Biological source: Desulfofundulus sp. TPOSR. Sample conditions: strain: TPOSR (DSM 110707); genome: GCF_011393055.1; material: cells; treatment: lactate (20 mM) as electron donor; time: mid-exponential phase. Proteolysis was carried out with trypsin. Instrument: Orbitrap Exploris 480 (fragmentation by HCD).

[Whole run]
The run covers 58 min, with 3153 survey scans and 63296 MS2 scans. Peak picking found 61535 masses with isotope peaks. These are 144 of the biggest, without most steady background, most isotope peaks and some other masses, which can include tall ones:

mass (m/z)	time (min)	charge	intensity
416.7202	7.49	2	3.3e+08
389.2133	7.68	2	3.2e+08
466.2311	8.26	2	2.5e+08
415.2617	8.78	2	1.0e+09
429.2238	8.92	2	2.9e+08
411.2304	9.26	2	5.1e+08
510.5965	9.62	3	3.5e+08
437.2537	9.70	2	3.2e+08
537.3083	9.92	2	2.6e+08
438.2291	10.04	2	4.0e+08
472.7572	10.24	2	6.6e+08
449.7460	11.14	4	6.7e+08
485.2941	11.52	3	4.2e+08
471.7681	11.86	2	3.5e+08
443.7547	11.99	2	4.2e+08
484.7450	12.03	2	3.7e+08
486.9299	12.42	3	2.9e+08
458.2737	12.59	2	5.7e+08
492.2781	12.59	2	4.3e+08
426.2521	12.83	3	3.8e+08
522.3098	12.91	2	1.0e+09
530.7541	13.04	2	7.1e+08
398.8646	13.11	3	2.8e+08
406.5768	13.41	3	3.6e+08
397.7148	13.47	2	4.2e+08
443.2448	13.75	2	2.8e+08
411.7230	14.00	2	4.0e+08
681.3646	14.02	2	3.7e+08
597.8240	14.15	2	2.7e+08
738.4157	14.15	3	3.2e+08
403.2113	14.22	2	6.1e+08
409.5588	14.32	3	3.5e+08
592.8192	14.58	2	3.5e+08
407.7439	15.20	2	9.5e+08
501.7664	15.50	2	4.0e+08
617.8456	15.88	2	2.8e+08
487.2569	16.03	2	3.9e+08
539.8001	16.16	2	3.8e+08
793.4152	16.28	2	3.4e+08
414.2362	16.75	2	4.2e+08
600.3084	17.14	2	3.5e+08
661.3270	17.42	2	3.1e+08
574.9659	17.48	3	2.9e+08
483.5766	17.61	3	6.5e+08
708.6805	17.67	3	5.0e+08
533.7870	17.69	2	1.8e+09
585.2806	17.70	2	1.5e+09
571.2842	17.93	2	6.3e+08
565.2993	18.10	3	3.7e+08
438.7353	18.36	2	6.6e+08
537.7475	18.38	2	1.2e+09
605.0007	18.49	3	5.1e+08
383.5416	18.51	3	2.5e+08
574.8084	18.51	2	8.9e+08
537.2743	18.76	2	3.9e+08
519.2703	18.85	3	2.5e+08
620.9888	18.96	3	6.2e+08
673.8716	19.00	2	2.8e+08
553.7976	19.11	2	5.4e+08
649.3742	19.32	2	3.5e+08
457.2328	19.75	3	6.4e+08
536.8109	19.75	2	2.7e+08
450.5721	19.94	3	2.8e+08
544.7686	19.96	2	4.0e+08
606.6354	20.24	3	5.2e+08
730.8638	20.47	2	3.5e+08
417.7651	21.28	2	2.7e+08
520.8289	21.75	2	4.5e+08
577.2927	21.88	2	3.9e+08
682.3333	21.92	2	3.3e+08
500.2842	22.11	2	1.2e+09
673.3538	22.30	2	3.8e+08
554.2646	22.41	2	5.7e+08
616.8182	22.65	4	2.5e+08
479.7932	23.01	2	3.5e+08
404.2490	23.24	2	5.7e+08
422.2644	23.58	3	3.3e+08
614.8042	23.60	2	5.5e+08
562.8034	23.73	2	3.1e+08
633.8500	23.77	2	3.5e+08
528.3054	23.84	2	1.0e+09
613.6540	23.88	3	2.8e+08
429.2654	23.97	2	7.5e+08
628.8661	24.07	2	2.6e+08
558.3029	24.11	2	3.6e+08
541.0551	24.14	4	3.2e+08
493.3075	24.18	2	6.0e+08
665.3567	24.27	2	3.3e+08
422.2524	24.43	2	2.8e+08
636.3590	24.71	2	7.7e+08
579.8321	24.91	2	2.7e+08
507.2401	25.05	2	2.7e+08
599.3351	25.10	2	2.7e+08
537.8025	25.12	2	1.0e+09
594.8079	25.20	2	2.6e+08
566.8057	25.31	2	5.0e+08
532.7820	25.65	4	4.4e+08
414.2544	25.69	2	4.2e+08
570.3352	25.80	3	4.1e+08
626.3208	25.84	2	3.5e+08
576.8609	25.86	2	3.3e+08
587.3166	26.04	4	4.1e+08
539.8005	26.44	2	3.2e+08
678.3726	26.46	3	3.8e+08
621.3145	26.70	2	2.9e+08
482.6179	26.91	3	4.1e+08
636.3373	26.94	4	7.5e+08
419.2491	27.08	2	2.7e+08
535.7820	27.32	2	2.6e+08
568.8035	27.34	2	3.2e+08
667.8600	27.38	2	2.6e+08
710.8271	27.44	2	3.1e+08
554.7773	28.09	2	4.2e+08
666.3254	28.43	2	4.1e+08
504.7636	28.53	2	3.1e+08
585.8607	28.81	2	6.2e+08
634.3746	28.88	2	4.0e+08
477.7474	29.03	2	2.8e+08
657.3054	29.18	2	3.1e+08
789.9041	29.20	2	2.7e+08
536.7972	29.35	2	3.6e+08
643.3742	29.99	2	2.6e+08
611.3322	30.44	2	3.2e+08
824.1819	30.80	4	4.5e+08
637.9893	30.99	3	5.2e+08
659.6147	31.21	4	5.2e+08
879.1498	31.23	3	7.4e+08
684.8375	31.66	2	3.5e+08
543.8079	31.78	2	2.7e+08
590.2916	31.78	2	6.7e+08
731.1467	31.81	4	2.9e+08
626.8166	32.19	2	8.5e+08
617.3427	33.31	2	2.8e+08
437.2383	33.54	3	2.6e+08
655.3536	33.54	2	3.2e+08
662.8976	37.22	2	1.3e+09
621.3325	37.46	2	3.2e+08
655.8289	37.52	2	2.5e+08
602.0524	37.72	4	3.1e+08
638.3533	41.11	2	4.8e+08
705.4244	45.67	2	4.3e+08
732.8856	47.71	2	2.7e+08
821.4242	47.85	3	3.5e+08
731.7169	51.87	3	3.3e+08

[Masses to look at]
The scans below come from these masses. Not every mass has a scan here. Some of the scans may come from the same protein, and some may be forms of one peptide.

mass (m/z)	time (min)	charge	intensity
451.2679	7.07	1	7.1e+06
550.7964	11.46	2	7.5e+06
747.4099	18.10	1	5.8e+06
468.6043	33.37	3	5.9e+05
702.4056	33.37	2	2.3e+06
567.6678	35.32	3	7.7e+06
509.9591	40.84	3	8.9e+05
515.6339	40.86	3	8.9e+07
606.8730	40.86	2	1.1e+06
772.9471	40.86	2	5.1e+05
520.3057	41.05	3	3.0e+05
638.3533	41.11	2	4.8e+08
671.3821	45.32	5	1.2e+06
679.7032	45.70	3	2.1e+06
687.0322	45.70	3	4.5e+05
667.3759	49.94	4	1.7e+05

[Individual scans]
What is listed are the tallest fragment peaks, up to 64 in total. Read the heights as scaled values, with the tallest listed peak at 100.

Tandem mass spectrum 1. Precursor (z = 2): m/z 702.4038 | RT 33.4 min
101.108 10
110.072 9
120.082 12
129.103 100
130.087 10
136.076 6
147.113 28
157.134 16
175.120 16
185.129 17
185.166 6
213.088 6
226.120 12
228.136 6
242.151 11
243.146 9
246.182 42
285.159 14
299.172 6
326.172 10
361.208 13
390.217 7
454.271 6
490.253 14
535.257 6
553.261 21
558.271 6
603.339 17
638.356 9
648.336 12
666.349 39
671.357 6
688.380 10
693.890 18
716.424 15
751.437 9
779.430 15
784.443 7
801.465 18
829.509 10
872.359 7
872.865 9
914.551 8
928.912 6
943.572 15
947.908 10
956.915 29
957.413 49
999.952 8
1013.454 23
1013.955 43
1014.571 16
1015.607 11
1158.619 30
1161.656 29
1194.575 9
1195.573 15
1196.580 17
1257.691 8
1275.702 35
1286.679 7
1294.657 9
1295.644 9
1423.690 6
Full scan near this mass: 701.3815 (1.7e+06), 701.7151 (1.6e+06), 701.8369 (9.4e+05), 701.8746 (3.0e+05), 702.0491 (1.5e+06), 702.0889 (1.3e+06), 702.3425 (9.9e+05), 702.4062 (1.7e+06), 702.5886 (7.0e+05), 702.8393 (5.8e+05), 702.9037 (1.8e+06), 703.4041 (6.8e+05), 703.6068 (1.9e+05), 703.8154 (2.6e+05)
Shortlist:
  KNFANLLLEDVK (confidence 99%)
Protein: Small ribosomal subunit protein uS3 (rpsC, A0A1M6G884, Desulfofundulus thermosubterraneus)
Fragment annotation: 101.11 is a1 | 120.08 is Imm-F | 129.10 is y1-H2O | 130.09 is y1-NH3 | 147.11 is y1 | 226.12 is b2-NH3 | 243.15 is b2 | 246.18 is y2 | 299.17 is ANL internal | 361.21 is y3 | 390.22 is b3 | 490.25 is y4 | 558.27 is b5-NH3 | 603.34 is y5 | 638.36 is y11++ | 671.36 is b6-NH3 | 688.38 is b6 | 693.89 is precursor-NH3++ | 716.42 is y6 | 784.44 is b7-NH3 | 801.47 is b7 | 829.51 is y7 | 914.55 is b8 | 1158.62 is b10 | 1161.66 is y10 | 1257.69 is b11 | 1275.70 is y11

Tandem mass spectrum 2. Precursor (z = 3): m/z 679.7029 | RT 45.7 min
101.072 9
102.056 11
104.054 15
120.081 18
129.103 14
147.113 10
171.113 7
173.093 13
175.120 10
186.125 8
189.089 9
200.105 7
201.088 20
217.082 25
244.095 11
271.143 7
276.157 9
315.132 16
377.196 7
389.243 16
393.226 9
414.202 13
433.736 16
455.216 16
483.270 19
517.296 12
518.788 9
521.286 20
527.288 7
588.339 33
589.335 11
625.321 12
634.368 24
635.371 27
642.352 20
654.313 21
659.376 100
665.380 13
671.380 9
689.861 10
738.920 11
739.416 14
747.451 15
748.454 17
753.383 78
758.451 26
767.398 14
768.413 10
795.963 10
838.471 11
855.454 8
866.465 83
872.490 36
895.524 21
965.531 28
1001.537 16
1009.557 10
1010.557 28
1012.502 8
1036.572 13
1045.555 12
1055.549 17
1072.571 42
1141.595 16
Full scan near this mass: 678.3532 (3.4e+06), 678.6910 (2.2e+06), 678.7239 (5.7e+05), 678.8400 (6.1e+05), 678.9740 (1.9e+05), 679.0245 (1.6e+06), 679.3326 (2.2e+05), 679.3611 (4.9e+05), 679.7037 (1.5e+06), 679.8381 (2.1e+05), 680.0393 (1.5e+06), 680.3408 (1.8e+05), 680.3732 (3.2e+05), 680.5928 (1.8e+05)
Shortlist:
  VPELDAQLVAENVAAQIEK (confidence 99%)
Protein: Small ribosomal subunit protein uS3 (rpsC, A0A1M6G884, Desulfofundulus thermosubterraneus)
Fragment annotation: 101.07 is Imm-Q | 102.06 is Imm-E | 129.10 is y1-H2O | 147.11 is y1 | 171.11 is VA internal | 173.09 is AE-CO internal | 200.11 is AQ internal | 201.09 is AE internal | 244.10 is EN internal | 271.14 is AAQ internal | 276.16 is y2 | 315.13 is DAQ internal | 389.24 is y3 | 414.20 is VAEN internal | 455.22 is PELD internal | 517.30 is y4 | 588.34 is y5 | 625.32 is b6 | 642.35 is y6-NH3 | 654.31 is PELDAQ internal | 659.38 is y6 | 753.38 is b7 | 758.45 is y7 | 838.47 is a8 | 855.45 is y8-NH3 | 866.47 is b8 | 872.49 is y8 | 965.53 is b9 | 1001.54 is y9 | 1036.57 is b10 | 1055.55 is y10-NH3 | 1072.57 is y10
Probable co-eluting peptide: TDMDFLIQFAR/2 at m/z 678.84, with 175.12 is y1 | 217.08 is b2 | 393.23 is y3 | 521.29 is y4 | 634.37 is y5 | 747.45 is y6 | 1009.56 is y8

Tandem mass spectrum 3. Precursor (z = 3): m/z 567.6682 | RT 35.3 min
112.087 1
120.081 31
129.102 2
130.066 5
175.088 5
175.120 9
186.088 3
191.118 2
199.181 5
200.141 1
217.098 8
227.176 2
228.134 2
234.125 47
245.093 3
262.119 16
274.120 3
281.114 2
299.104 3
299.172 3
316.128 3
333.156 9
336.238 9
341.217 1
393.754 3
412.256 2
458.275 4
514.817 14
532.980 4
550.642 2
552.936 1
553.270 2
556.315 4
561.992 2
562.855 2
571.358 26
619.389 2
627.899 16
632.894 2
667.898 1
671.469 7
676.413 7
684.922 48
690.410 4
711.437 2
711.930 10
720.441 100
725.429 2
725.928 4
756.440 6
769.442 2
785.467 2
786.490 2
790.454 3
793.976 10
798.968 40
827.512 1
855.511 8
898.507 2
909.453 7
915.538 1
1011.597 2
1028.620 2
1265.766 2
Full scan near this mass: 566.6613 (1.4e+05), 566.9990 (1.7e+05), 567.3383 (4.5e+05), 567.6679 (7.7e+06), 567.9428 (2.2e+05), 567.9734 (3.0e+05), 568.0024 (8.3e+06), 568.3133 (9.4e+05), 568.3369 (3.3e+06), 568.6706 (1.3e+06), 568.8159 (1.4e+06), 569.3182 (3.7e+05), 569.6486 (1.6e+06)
Shortlist:
  NFANLLLEDVKIRR (confidence 99%)
Protein: Small ribosomal subunit protein uS3 (rpsC, A0A1M6G884, Desulfofundulus thermosubterraneus)
Fragment annotation: 112.09 is Imm-R-NH3 | 120.08 is Imm-F | 175.12 is y1 | 186.09 is AN internal | 199.18 is LL-CO internal | 200.14 is NL-CO internal | 227.18 is LL internal | 228.13 is NL internal | 234.13 is a2 | 245.09 is b2-NH3 | 262.12 is b2 | 299.17 is ANL internal | 316.13 is b3-NH3 | 333.16 is b3 | 336.24 is y5++ | 341.22 is NLL internal | 393.75 is y6++ | 412.26 is ANLL internal | 458.28 is y7++ | 514.82 is y8++ | 561.99 is precursor-NH3+++ | 571.36 is y9++ | 619.39 is y10-NH3++ | 627.90 is y10++ | 671.47 is y5 | 676.41 is y11-NH3++ | 684.92 is y11++ | 711.44 is y12-H2O++ | 711.93 is y12-NH3++ | 720.44 is y12++ | 785.47 is y13-NH3++ | 786.49 is y6 | 793.98 is y13++ | 898.51 is y7-NH3 | 915.54 is y7 | 1011.60 is y8-NH3 | 1028.62 is y8

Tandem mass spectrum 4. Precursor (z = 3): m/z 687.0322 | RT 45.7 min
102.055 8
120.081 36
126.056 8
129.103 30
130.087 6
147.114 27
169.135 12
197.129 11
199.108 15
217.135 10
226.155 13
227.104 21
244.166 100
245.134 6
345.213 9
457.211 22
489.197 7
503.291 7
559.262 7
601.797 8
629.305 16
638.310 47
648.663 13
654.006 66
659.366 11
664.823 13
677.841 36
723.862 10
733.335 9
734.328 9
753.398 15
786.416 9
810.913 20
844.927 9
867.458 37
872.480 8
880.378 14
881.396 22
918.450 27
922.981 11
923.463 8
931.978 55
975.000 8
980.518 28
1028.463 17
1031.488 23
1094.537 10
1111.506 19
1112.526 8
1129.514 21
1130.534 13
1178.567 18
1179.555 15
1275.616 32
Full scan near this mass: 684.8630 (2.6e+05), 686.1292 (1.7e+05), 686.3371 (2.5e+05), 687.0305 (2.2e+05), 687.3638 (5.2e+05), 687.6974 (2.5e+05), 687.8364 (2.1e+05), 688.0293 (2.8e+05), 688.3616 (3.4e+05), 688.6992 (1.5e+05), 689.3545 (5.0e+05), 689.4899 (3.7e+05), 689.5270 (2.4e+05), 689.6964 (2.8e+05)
Against scan 2, this peptide measures about 21.99 Da heavier. Recurring here: that scan's y1, y6 and y8. Shifted by that mass: scan 2's y10 to 1094.54.
Shortlist:
  VPELDAQLVAENVAAQIEK plus a sodium ion in place of a proton (+21.982 Da), site not determined (confidence 90%)
Protein: Small ribosomal subunit protein uS3 (rpsC, A0A1M6G884, Desulfofundulus thermosubterraneus)
Fragment annotation: 102.06 is Imm-E | 129.10 is y1-H2O | 130.09 is y1-NH3 | 147.11 is y1 | 169.14 is a2 | 197.13 is b2 | 654.01 is y18+++ | 659.37 is y6 | 753.40 is y14++ | 810.91 is y15++ | 867.46 is y16++ | 872.48 is y8 | 922.98 is y17-H2O++ | 923.46 is y17-NH3++ | 931.98 is y17++ | 980.52 is y18++ | 1094.54 is y10

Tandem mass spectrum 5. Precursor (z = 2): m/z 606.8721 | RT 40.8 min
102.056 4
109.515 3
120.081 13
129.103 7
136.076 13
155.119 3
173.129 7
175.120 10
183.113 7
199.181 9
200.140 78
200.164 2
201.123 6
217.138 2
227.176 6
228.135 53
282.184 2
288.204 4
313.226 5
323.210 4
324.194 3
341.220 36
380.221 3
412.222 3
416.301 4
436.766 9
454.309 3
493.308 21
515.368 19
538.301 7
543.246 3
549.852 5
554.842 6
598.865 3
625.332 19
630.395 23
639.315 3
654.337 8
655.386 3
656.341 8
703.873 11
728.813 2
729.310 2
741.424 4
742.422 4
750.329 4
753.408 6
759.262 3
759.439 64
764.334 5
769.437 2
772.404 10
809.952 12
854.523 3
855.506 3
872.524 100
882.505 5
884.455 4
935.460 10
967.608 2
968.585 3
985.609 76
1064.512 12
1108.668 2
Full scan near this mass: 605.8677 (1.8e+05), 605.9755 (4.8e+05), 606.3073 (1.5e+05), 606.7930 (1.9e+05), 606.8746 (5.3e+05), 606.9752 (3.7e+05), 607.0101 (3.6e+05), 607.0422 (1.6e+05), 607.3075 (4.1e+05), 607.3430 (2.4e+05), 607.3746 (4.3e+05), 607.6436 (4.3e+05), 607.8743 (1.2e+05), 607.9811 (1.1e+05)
Shortlist:
  NLLLEDVKIR (confidence 99%)
Protein: Small ribosomal subunit protein uS3 (rpsC, A0A1M6G884, Desulfofundulus thermosubterraneus)
Fragment annotation: 102.06 is Imm-E | 175.12 is y1 | 199.18 is LL-CO internal | 200.14 is a2 | 227.18 is LL internal | 228.14 is b2 | 288.20 is y2 | 313.23 is a3 | 323.21 is b3-H2O | 324.19 is b3-NH3 | 341.22 is b3 | 380.22 is y6++ | 416.30 is y3 | 436.77 is y7++ | 454.31 is b4 | 493.31 is y8++ | 515.37 is y4 | 549.85 is y9++ | 630.40 is y5 | 741.42 is y6-H2O | 759.44 is y6 | 872.52 is y7 | 968.59 is y8-NH3 | 985.61 is y8

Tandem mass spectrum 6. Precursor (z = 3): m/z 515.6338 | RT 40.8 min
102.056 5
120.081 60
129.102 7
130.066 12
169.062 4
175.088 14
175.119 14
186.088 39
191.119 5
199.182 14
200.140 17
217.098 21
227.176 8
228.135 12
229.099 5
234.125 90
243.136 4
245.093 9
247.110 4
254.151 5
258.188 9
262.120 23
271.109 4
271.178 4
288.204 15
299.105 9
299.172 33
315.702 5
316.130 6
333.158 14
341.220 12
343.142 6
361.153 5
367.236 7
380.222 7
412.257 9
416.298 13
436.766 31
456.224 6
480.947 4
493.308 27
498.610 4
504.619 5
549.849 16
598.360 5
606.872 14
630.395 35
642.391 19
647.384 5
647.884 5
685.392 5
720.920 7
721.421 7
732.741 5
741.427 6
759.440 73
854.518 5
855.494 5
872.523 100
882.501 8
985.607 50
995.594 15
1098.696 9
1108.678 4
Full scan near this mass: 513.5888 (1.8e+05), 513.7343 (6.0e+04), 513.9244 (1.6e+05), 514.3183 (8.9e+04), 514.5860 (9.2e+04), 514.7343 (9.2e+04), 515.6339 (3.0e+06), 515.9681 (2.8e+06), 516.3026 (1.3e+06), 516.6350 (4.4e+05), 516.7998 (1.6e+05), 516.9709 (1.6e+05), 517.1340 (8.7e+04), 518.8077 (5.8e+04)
Relative to scan 3, the neutral mass is about 156.10 Da lighter. The peaks in common include that scan's b2, b3 and y1. Moved by the same mass, divided by the ion's charge: scan 3's y5++ to 258.19 (y4++ here), y6 to 630.40 (y5 here), y6++ to 315.70 (y5++ here), y7 to 759.44 (y6 here), y7++ to 380.22 (y6++ here).
Shortlist:
  NFANLLLEDVKIR (confidence 99%)
Protein: Small ribosomal subunit protein uS3 (rpsC, A0A1M6G884, Desulfofundulus thermosubterraneus)
Fragment annotation: 102.06 is Imm-E | 120.08 is Imm-F | 175.12 is y1 | 186.09 is AN internal | 199.18 is LL-CO internal | 200.14 is y3-NH3++ | 227.18 is LL internal | 228.14 is NL internal | 234.13 is a2 | 243.14 is LE internal | 245.09 is b2-NH3 | 258.19 is y4++ | 262.12 is b2 | 271.18 is y2-NH3 | 288.20 is y2 | 299.17 is ANL internal | 315.70 is y5++ | 316.13 is b3-NH3 | 333.16 is b3 | 341.22 is NLL internal | 380.22 is y6++ | 412.26 is ANLL internal | 416.30 is y3 | 436.77 is y7++ | 493.31 is y8++ | 549.85 is y9++ | 598.36 is y10-NH3++ | 606.87 is y10++ | 630.40 is y5 | 642.39 is y11++ | 741.43 is y6-H2O | 759.44 is y6 | 854.52 is y7-H2O | 855.49 is y7-NH3 | 872.52 is y7 | 985.61 is y8 | 1098.70 is y9

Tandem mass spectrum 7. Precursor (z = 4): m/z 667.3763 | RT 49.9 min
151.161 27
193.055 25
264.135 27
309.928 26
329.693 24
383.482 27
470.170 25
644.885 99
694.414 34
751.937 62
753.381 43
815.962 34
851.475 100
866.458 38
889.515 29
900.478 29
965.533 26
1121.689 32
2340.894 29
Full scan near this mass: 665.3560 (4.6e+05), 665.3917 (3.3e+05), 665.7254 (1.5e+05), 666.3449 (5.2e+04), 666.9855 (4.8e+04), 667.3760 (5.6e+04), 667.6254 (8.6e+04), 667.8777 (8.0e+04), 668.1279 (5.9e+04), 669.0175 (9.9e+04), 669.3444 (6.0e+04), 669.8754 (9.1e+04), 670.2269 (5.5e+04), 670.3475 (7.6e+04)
Relative to scan 2, this peptide measures about 629.39 Da heavier. Shared peaks include that scan's b7, b8 and b9.
Shortlist:
  VPELDAQLVAENVAAQIEKRVAFR (confidence 90%)
Protein: Small ribosomal subunit protein uS3 (rpsC, A0A1M6G884, Desulfofundulus thermosubterraneus)
Fragment annotation: 644.89 is y11++ | 694.41 is y12++ | 753.38 is b7 | 815.96 is y14++ | 851.48 is y15++ | 866.46 is b8 | 965.53 is b9

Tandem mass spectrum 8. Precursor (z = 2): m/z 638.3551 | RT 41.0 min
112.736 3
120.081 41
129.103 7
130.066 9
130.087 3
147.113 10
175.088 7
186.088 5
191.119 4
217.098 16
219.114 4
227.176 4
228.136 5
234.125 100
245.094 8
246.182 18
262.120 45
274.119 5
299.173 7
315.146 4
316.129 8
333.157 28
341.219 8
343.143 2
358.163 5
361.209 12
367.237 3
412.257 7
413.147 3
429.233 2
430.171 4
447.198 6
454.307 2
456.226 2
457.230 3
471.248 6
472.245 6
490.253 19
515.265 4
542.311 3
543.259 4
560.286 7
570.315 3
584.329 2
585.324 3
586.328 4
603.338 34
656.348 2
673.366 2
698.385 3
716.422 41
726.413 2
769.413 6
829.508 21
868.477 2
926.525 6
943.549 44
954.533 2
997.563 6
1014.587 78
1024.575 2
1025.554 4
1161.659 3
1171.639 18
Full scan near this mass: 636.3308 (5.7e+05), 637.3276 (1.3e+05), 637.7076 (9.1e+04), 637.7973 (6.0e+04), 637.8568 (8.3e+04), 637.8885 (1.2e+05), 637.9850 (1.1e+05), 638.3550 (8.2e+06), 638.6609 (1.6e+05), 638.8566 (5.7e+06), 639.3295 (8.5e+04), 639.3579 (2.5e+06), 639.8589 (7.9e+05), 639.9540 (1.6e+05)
Against scan 1, this peptide measures about 128.10 Da lighter. Shared peaks include that scan's y1, y2, y3, y4, y5, y6, y7 and y10. Shifted by that mass: scan 1's b3 to 262.12 (b2 here), b6 to 560.29 (b5 here), b7 to 673.37 (b6 here).
Shortlist:
  NFANLLLEDVK (confidence 99%)
Protein: Small ribosomal subunit protein uS3 (rpsC, A0A1M6G884, Desulfofundulus thermosubterraneus)
Fragment annotation: 120.08 is Imm-F | 129.10 is y1-H2O | 130.09 is y1-NH3 | 147.11 is y1 | 186.09 is AN internal | 191.12 is FA-CO internal | 219.11 is FA internal | 227.18 is LL internal | 228.14 is NL internal | 234.13 is a2 | 245.09 is b2-NH3 | 246.18 is y2 | 262.12 is b2 | 299.17 is ANL internal | 315.15 is b3-H2O | 316.13 is b3-NH3 | 333.16 is b3 | 341.22 is NLL internal | 358.16 is LED internal | 361.21 is y3 | 412.26 is ANLL internal | 430.17 is b4-NH3 | 447.20 is b4 | 454.31 is NLLL internal | 457.23 is LEDV internal | 471.25 is LLED internal | 472.25 is y4-H2O | 490.25 is y4 | 543.26 is b5-NH3 | 560.29 is b5 | 585.32 is y5-H2O | 603.34 is y5 | 656.35 is b6-NH3 | 673.37 is b6 | 716.42 is y6 | 829.51 is y7 | 926.53 is y8-NH3 | 943.55 is y8 | 997.56 is y9-NH3 | 1014.59 is y9 | 1161.66 is y10

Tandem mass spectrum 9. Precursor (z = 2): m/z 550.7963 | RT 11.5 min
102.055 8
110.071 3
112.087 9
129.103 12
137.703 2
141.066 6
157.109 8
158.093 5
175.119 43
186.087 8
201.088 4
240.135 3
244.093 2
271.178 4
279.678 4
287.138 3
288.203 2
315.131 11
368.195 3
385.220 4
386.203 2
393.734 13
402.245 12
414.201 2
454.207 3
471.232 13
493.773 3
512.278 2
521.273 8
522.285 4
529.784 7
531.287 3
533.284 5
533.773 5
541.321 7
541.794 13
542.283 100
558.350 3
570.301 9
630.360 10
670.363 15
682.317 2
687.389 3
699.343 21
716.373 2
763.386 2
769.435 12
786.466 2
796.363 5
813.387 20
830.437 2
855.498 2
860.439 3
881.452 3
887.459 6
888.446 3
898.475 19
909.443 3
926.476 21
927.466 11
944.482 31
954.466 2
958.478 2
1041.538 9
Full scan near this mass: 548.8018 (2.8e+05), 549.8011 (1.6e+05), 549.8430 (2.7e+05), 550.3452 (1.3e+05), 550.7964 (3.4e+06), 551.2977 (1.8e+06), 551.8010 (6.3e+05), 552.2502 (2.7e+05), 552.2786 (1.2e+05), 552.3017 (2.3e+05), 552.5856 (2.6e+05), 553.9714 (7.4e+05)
Shortlist:
  RGGAEVENLR (confidence 99%)
Protein: Small ribosomal subunit protein uS3 (rpsC, A0A1M6G884, Desulfofundulus thermosubterraneus)
Fragment annotation: 102.06 is Imm-E | 112.09 is Imm-R-NH3 | 157.11 is y1-H2O | 158.09 is y1-NH3 | 175.12 is y1 | 186.09 is GGA internal | 201.09 is AE internal | 244.09 is EN internal | 271.18 is y2-NH3 | 288.20 is y2 | 315.13 is GGAE internal | 385.22 is y3-NH3 | 402.25 is y3 | 454.21 is b5-NH3 | 471.23 is b5 | 531.29 is y4 | 541.79 is precursor-H2O++ | 542.28 is precursor-NH3++ | 570.30 is b6 | 630.36 is y5 | 682.32 is b7-NH3 | 699.34 is b7 | 796.36 is b8-NH3 | 813.39 is b8 | 830.44 is y7 | 887.46 is y8 | 898.48 is a9 | 909.44 is b9-NH3 | 926.48 is b9 | 944.48 is y9

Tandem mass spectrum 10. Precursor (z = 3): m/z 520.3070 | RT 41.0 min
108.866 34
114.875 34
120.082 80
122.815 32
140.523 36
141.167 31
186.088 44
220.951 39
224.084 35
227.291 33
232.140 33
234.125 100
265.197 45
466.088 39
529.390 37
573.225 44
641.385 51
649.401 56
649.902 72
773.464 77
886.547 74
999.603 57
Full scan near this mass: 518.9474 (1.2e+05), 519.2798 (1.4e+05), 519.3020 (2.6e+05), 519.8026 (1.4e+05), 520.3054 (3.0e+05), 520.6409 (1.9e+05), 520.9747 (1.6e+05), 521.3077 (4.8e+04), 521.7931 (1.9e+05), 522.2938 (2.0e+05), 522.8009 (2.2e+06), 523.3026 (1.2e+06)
Shortlist:
  NFANLLLEDVK[Methyl]IR (confidence 25%)
  NFANLLLED[Methyl]VKIR (confidence 5%)
Protein: Small ribosomal subunit protein uS3 (rpsC, A0A1M6G884, Desulfofundulus thermosubterraneus), if the peptide is right
Fragment annotation (best match): 120.08 is Imm-F | 186.09 is AN internal | 234.13 is a2 | 265.20 is y4++ | 529.39 is y4 | 649.40 is y11++ | 649.90 is y11++ M+1 | 773.46 is y6 | 886.55 is y7

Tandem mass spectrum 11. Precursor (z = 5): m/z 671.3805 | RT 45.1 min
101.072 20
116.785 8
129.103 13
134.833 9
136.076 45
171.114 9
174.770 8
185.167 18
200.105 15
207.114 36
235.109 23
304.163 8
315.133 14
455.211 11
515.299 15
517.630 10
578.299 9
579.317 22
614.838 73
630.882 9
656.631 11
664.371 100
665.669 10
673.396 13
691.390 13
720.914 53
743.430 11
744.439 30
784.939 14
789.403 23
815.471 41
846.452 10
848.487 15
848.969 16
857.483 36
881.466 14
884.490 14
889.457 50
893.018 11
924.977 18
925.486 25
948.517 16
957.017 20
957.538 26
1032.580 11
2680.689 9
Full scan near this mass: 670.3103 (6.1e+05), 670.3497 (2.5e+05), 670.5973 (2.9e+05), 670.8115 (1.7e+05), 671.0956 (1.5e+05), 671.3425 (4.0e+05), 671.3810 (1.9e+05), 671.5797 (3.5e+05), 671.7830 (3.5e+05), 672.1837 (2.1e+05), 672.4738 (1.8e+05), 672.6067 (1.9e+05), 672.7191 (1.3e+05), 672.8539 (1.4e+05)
Shortlist:
  QVHVNIVEIKVPELDAQLVAENVAAQIEKR (confidence 90%)
Protein: Small ribosomal subunit protein uS3 (rpsC, A0A1M6G884, Desulfofundulus thermosubterraneus)
Fragment annotation: 101.07 is a1 | 171.11 is VA internal | 200.11 is AQ internal | 315.13 is DAQ internal | 455.21 is PELD internal | 578.30 is b5 | 579.32 is y10++ | 614.84 is y11++ | 664.37 is y12++ | 673.40 is y5 | 691.39 is b6 | 720.91 is y13++ | 743.43 is b13++ | 744.44 is y6 | 784.94 is y14++ | 815.47 is y7 | 848.49 is b15-H2O++ | 848.97 is b15-NH3++ | 857.48 is b15++ | 884.49 is b16-NH3++ | 948.52 is b17-NH3++ | 957.02 is b17++ | 1032.58 is b9

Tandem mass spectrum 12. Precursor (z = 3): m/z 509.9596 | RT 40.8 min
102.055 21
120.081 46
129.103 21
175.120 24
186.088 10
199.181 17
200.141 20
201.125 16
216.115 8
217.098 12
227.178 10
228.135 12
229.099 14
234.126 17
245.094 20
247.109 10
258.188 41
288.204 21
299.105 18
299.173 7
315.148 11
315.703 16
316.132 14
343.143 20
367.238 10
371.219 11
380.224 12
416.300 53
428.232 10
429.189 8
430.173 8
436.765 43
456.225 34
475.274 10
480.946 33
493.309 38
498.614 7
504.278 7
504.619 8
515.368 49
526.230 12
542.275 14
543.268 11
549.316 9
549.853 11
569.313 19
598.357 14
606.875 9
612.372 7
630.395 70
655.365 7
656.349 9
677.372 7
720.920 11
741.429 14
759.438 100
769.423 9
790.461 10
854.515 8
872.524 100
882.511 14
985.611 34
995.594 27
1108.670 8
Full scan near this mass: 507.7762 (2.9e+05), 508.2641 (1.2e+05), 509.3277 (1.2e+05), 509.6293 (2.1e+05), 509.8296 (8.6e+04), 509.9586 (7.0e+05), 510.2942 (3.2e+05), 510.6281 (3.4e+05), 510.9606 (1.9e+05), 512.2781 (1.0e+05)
Against scan 6, the neutral mass is about 17.02 Da lighter. The peaks in common include scan 6's y6, y6++, y7, y7++, y8, y8++, y9++ and y10++. Shifted by that mass: that scan's b2 to 245.09, b3 to 316.13.
Shortlist:
  N[Ammonia-loss]FANLLLEDVKIR (confidence 65%)
  NFAN[Ammonia-loss]LLLEDVKIR (confidence 5%)
Protein: Small ribosomal subunit protein uS3 (rpsC, A0A1M6G884, Desulfofundulus thermosubterraneus), if the peptide is right
Fragment annotation (best match): 102.06 is Imm-E | 120.08 is Imm-F | 175.12 is y1 | 186.09 is AN internal | 199.18 is LL-CO internal | 200.14 is y3-NH3++ | 217.10 is a2 | 227.18 is LL internal | 228.14 is NL internal | 245.09 is b2 | 258.19 is y4++ | 288.20 is y2 | 299.11 is b3-NH3 | 299.17 is ANL internal | 315.70 is y5++ | 316.13 is b3 | 371.22 is y6-H2O++ | 380.22 is y6++ | 416.30 is y3 | 430.17 is b4 | 436.77 is y7++ | 493.31 is y8++ | 504.28 is precursor-NH3+++ | 515.37 is y4 | 526.23 is b5-NH3 | 549.85 is y9++ | 598.36 is y10-NH3++ | 606.88 is y10++ | 630.40 is y5 | 656.35 is b6 | 677.37 is b12++ | 741.43 is y6-H2O | 759.44 is y6 | 769.42 is b7 | 854.52 is y7-H2O | 872.52 is y7 | 985.61 is y8

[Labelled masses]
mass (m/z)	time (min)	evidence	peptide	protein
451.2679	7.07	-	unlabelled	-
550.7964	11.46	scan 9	RGGAEVENLR	rpsC
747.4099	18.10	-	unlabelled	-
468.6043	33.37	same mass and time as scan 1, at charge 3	KNFANLLLEDVK	rpsC
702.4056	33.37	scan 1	KNFANLLLEDVK	rpsC
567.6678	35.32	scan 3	NFANLLLEDVKIRR	rpsC
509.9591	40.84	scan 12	N[Ammonia-loss]FANLLLEDVKIR (uncertain)	rpsC, if the peptide is right
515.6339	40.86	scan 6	NFANLLLEDVKIR	rpsC
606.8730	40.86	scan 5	NLLLEDVKIR	rpsC
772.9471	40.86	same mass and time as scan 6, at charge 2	NFANLLLEDVKIR	rpsC
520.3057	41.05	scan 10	NFANLLLEDVK[Methyl]IR (only a guess)	rpsC, if the peptide is right
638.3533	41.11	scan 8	NFANLLLEDVK	rpsC
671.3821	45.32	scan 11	QVHVNIVEIKVPELDAQLVAENVAAQIEKR	rpsC
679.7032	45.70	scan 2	VPELDAQLVAENVAAQIEK	rpsC
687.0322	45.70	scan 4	VPELDAQLVAENVAAQIEK + a sodium ion in place of a proton (+21.982 Da) (site open)	rpsC
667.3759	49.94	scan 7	VPELDAQLVAENVAAQIEKRVAFR	rpsC

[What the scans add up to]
- Scans 1, 2, 3, 4, 5, 6, 7, 8, 9 and 11: 9 peptides of Small ribosomal subunit protein uS3 (rpsC, A0A1M6G884, Desulfofundulus thermosubterraneus). These scans cover residues 27-41, 79-88 and 98-131 of its 229 residues. Scans 10 and 12 may belong here too.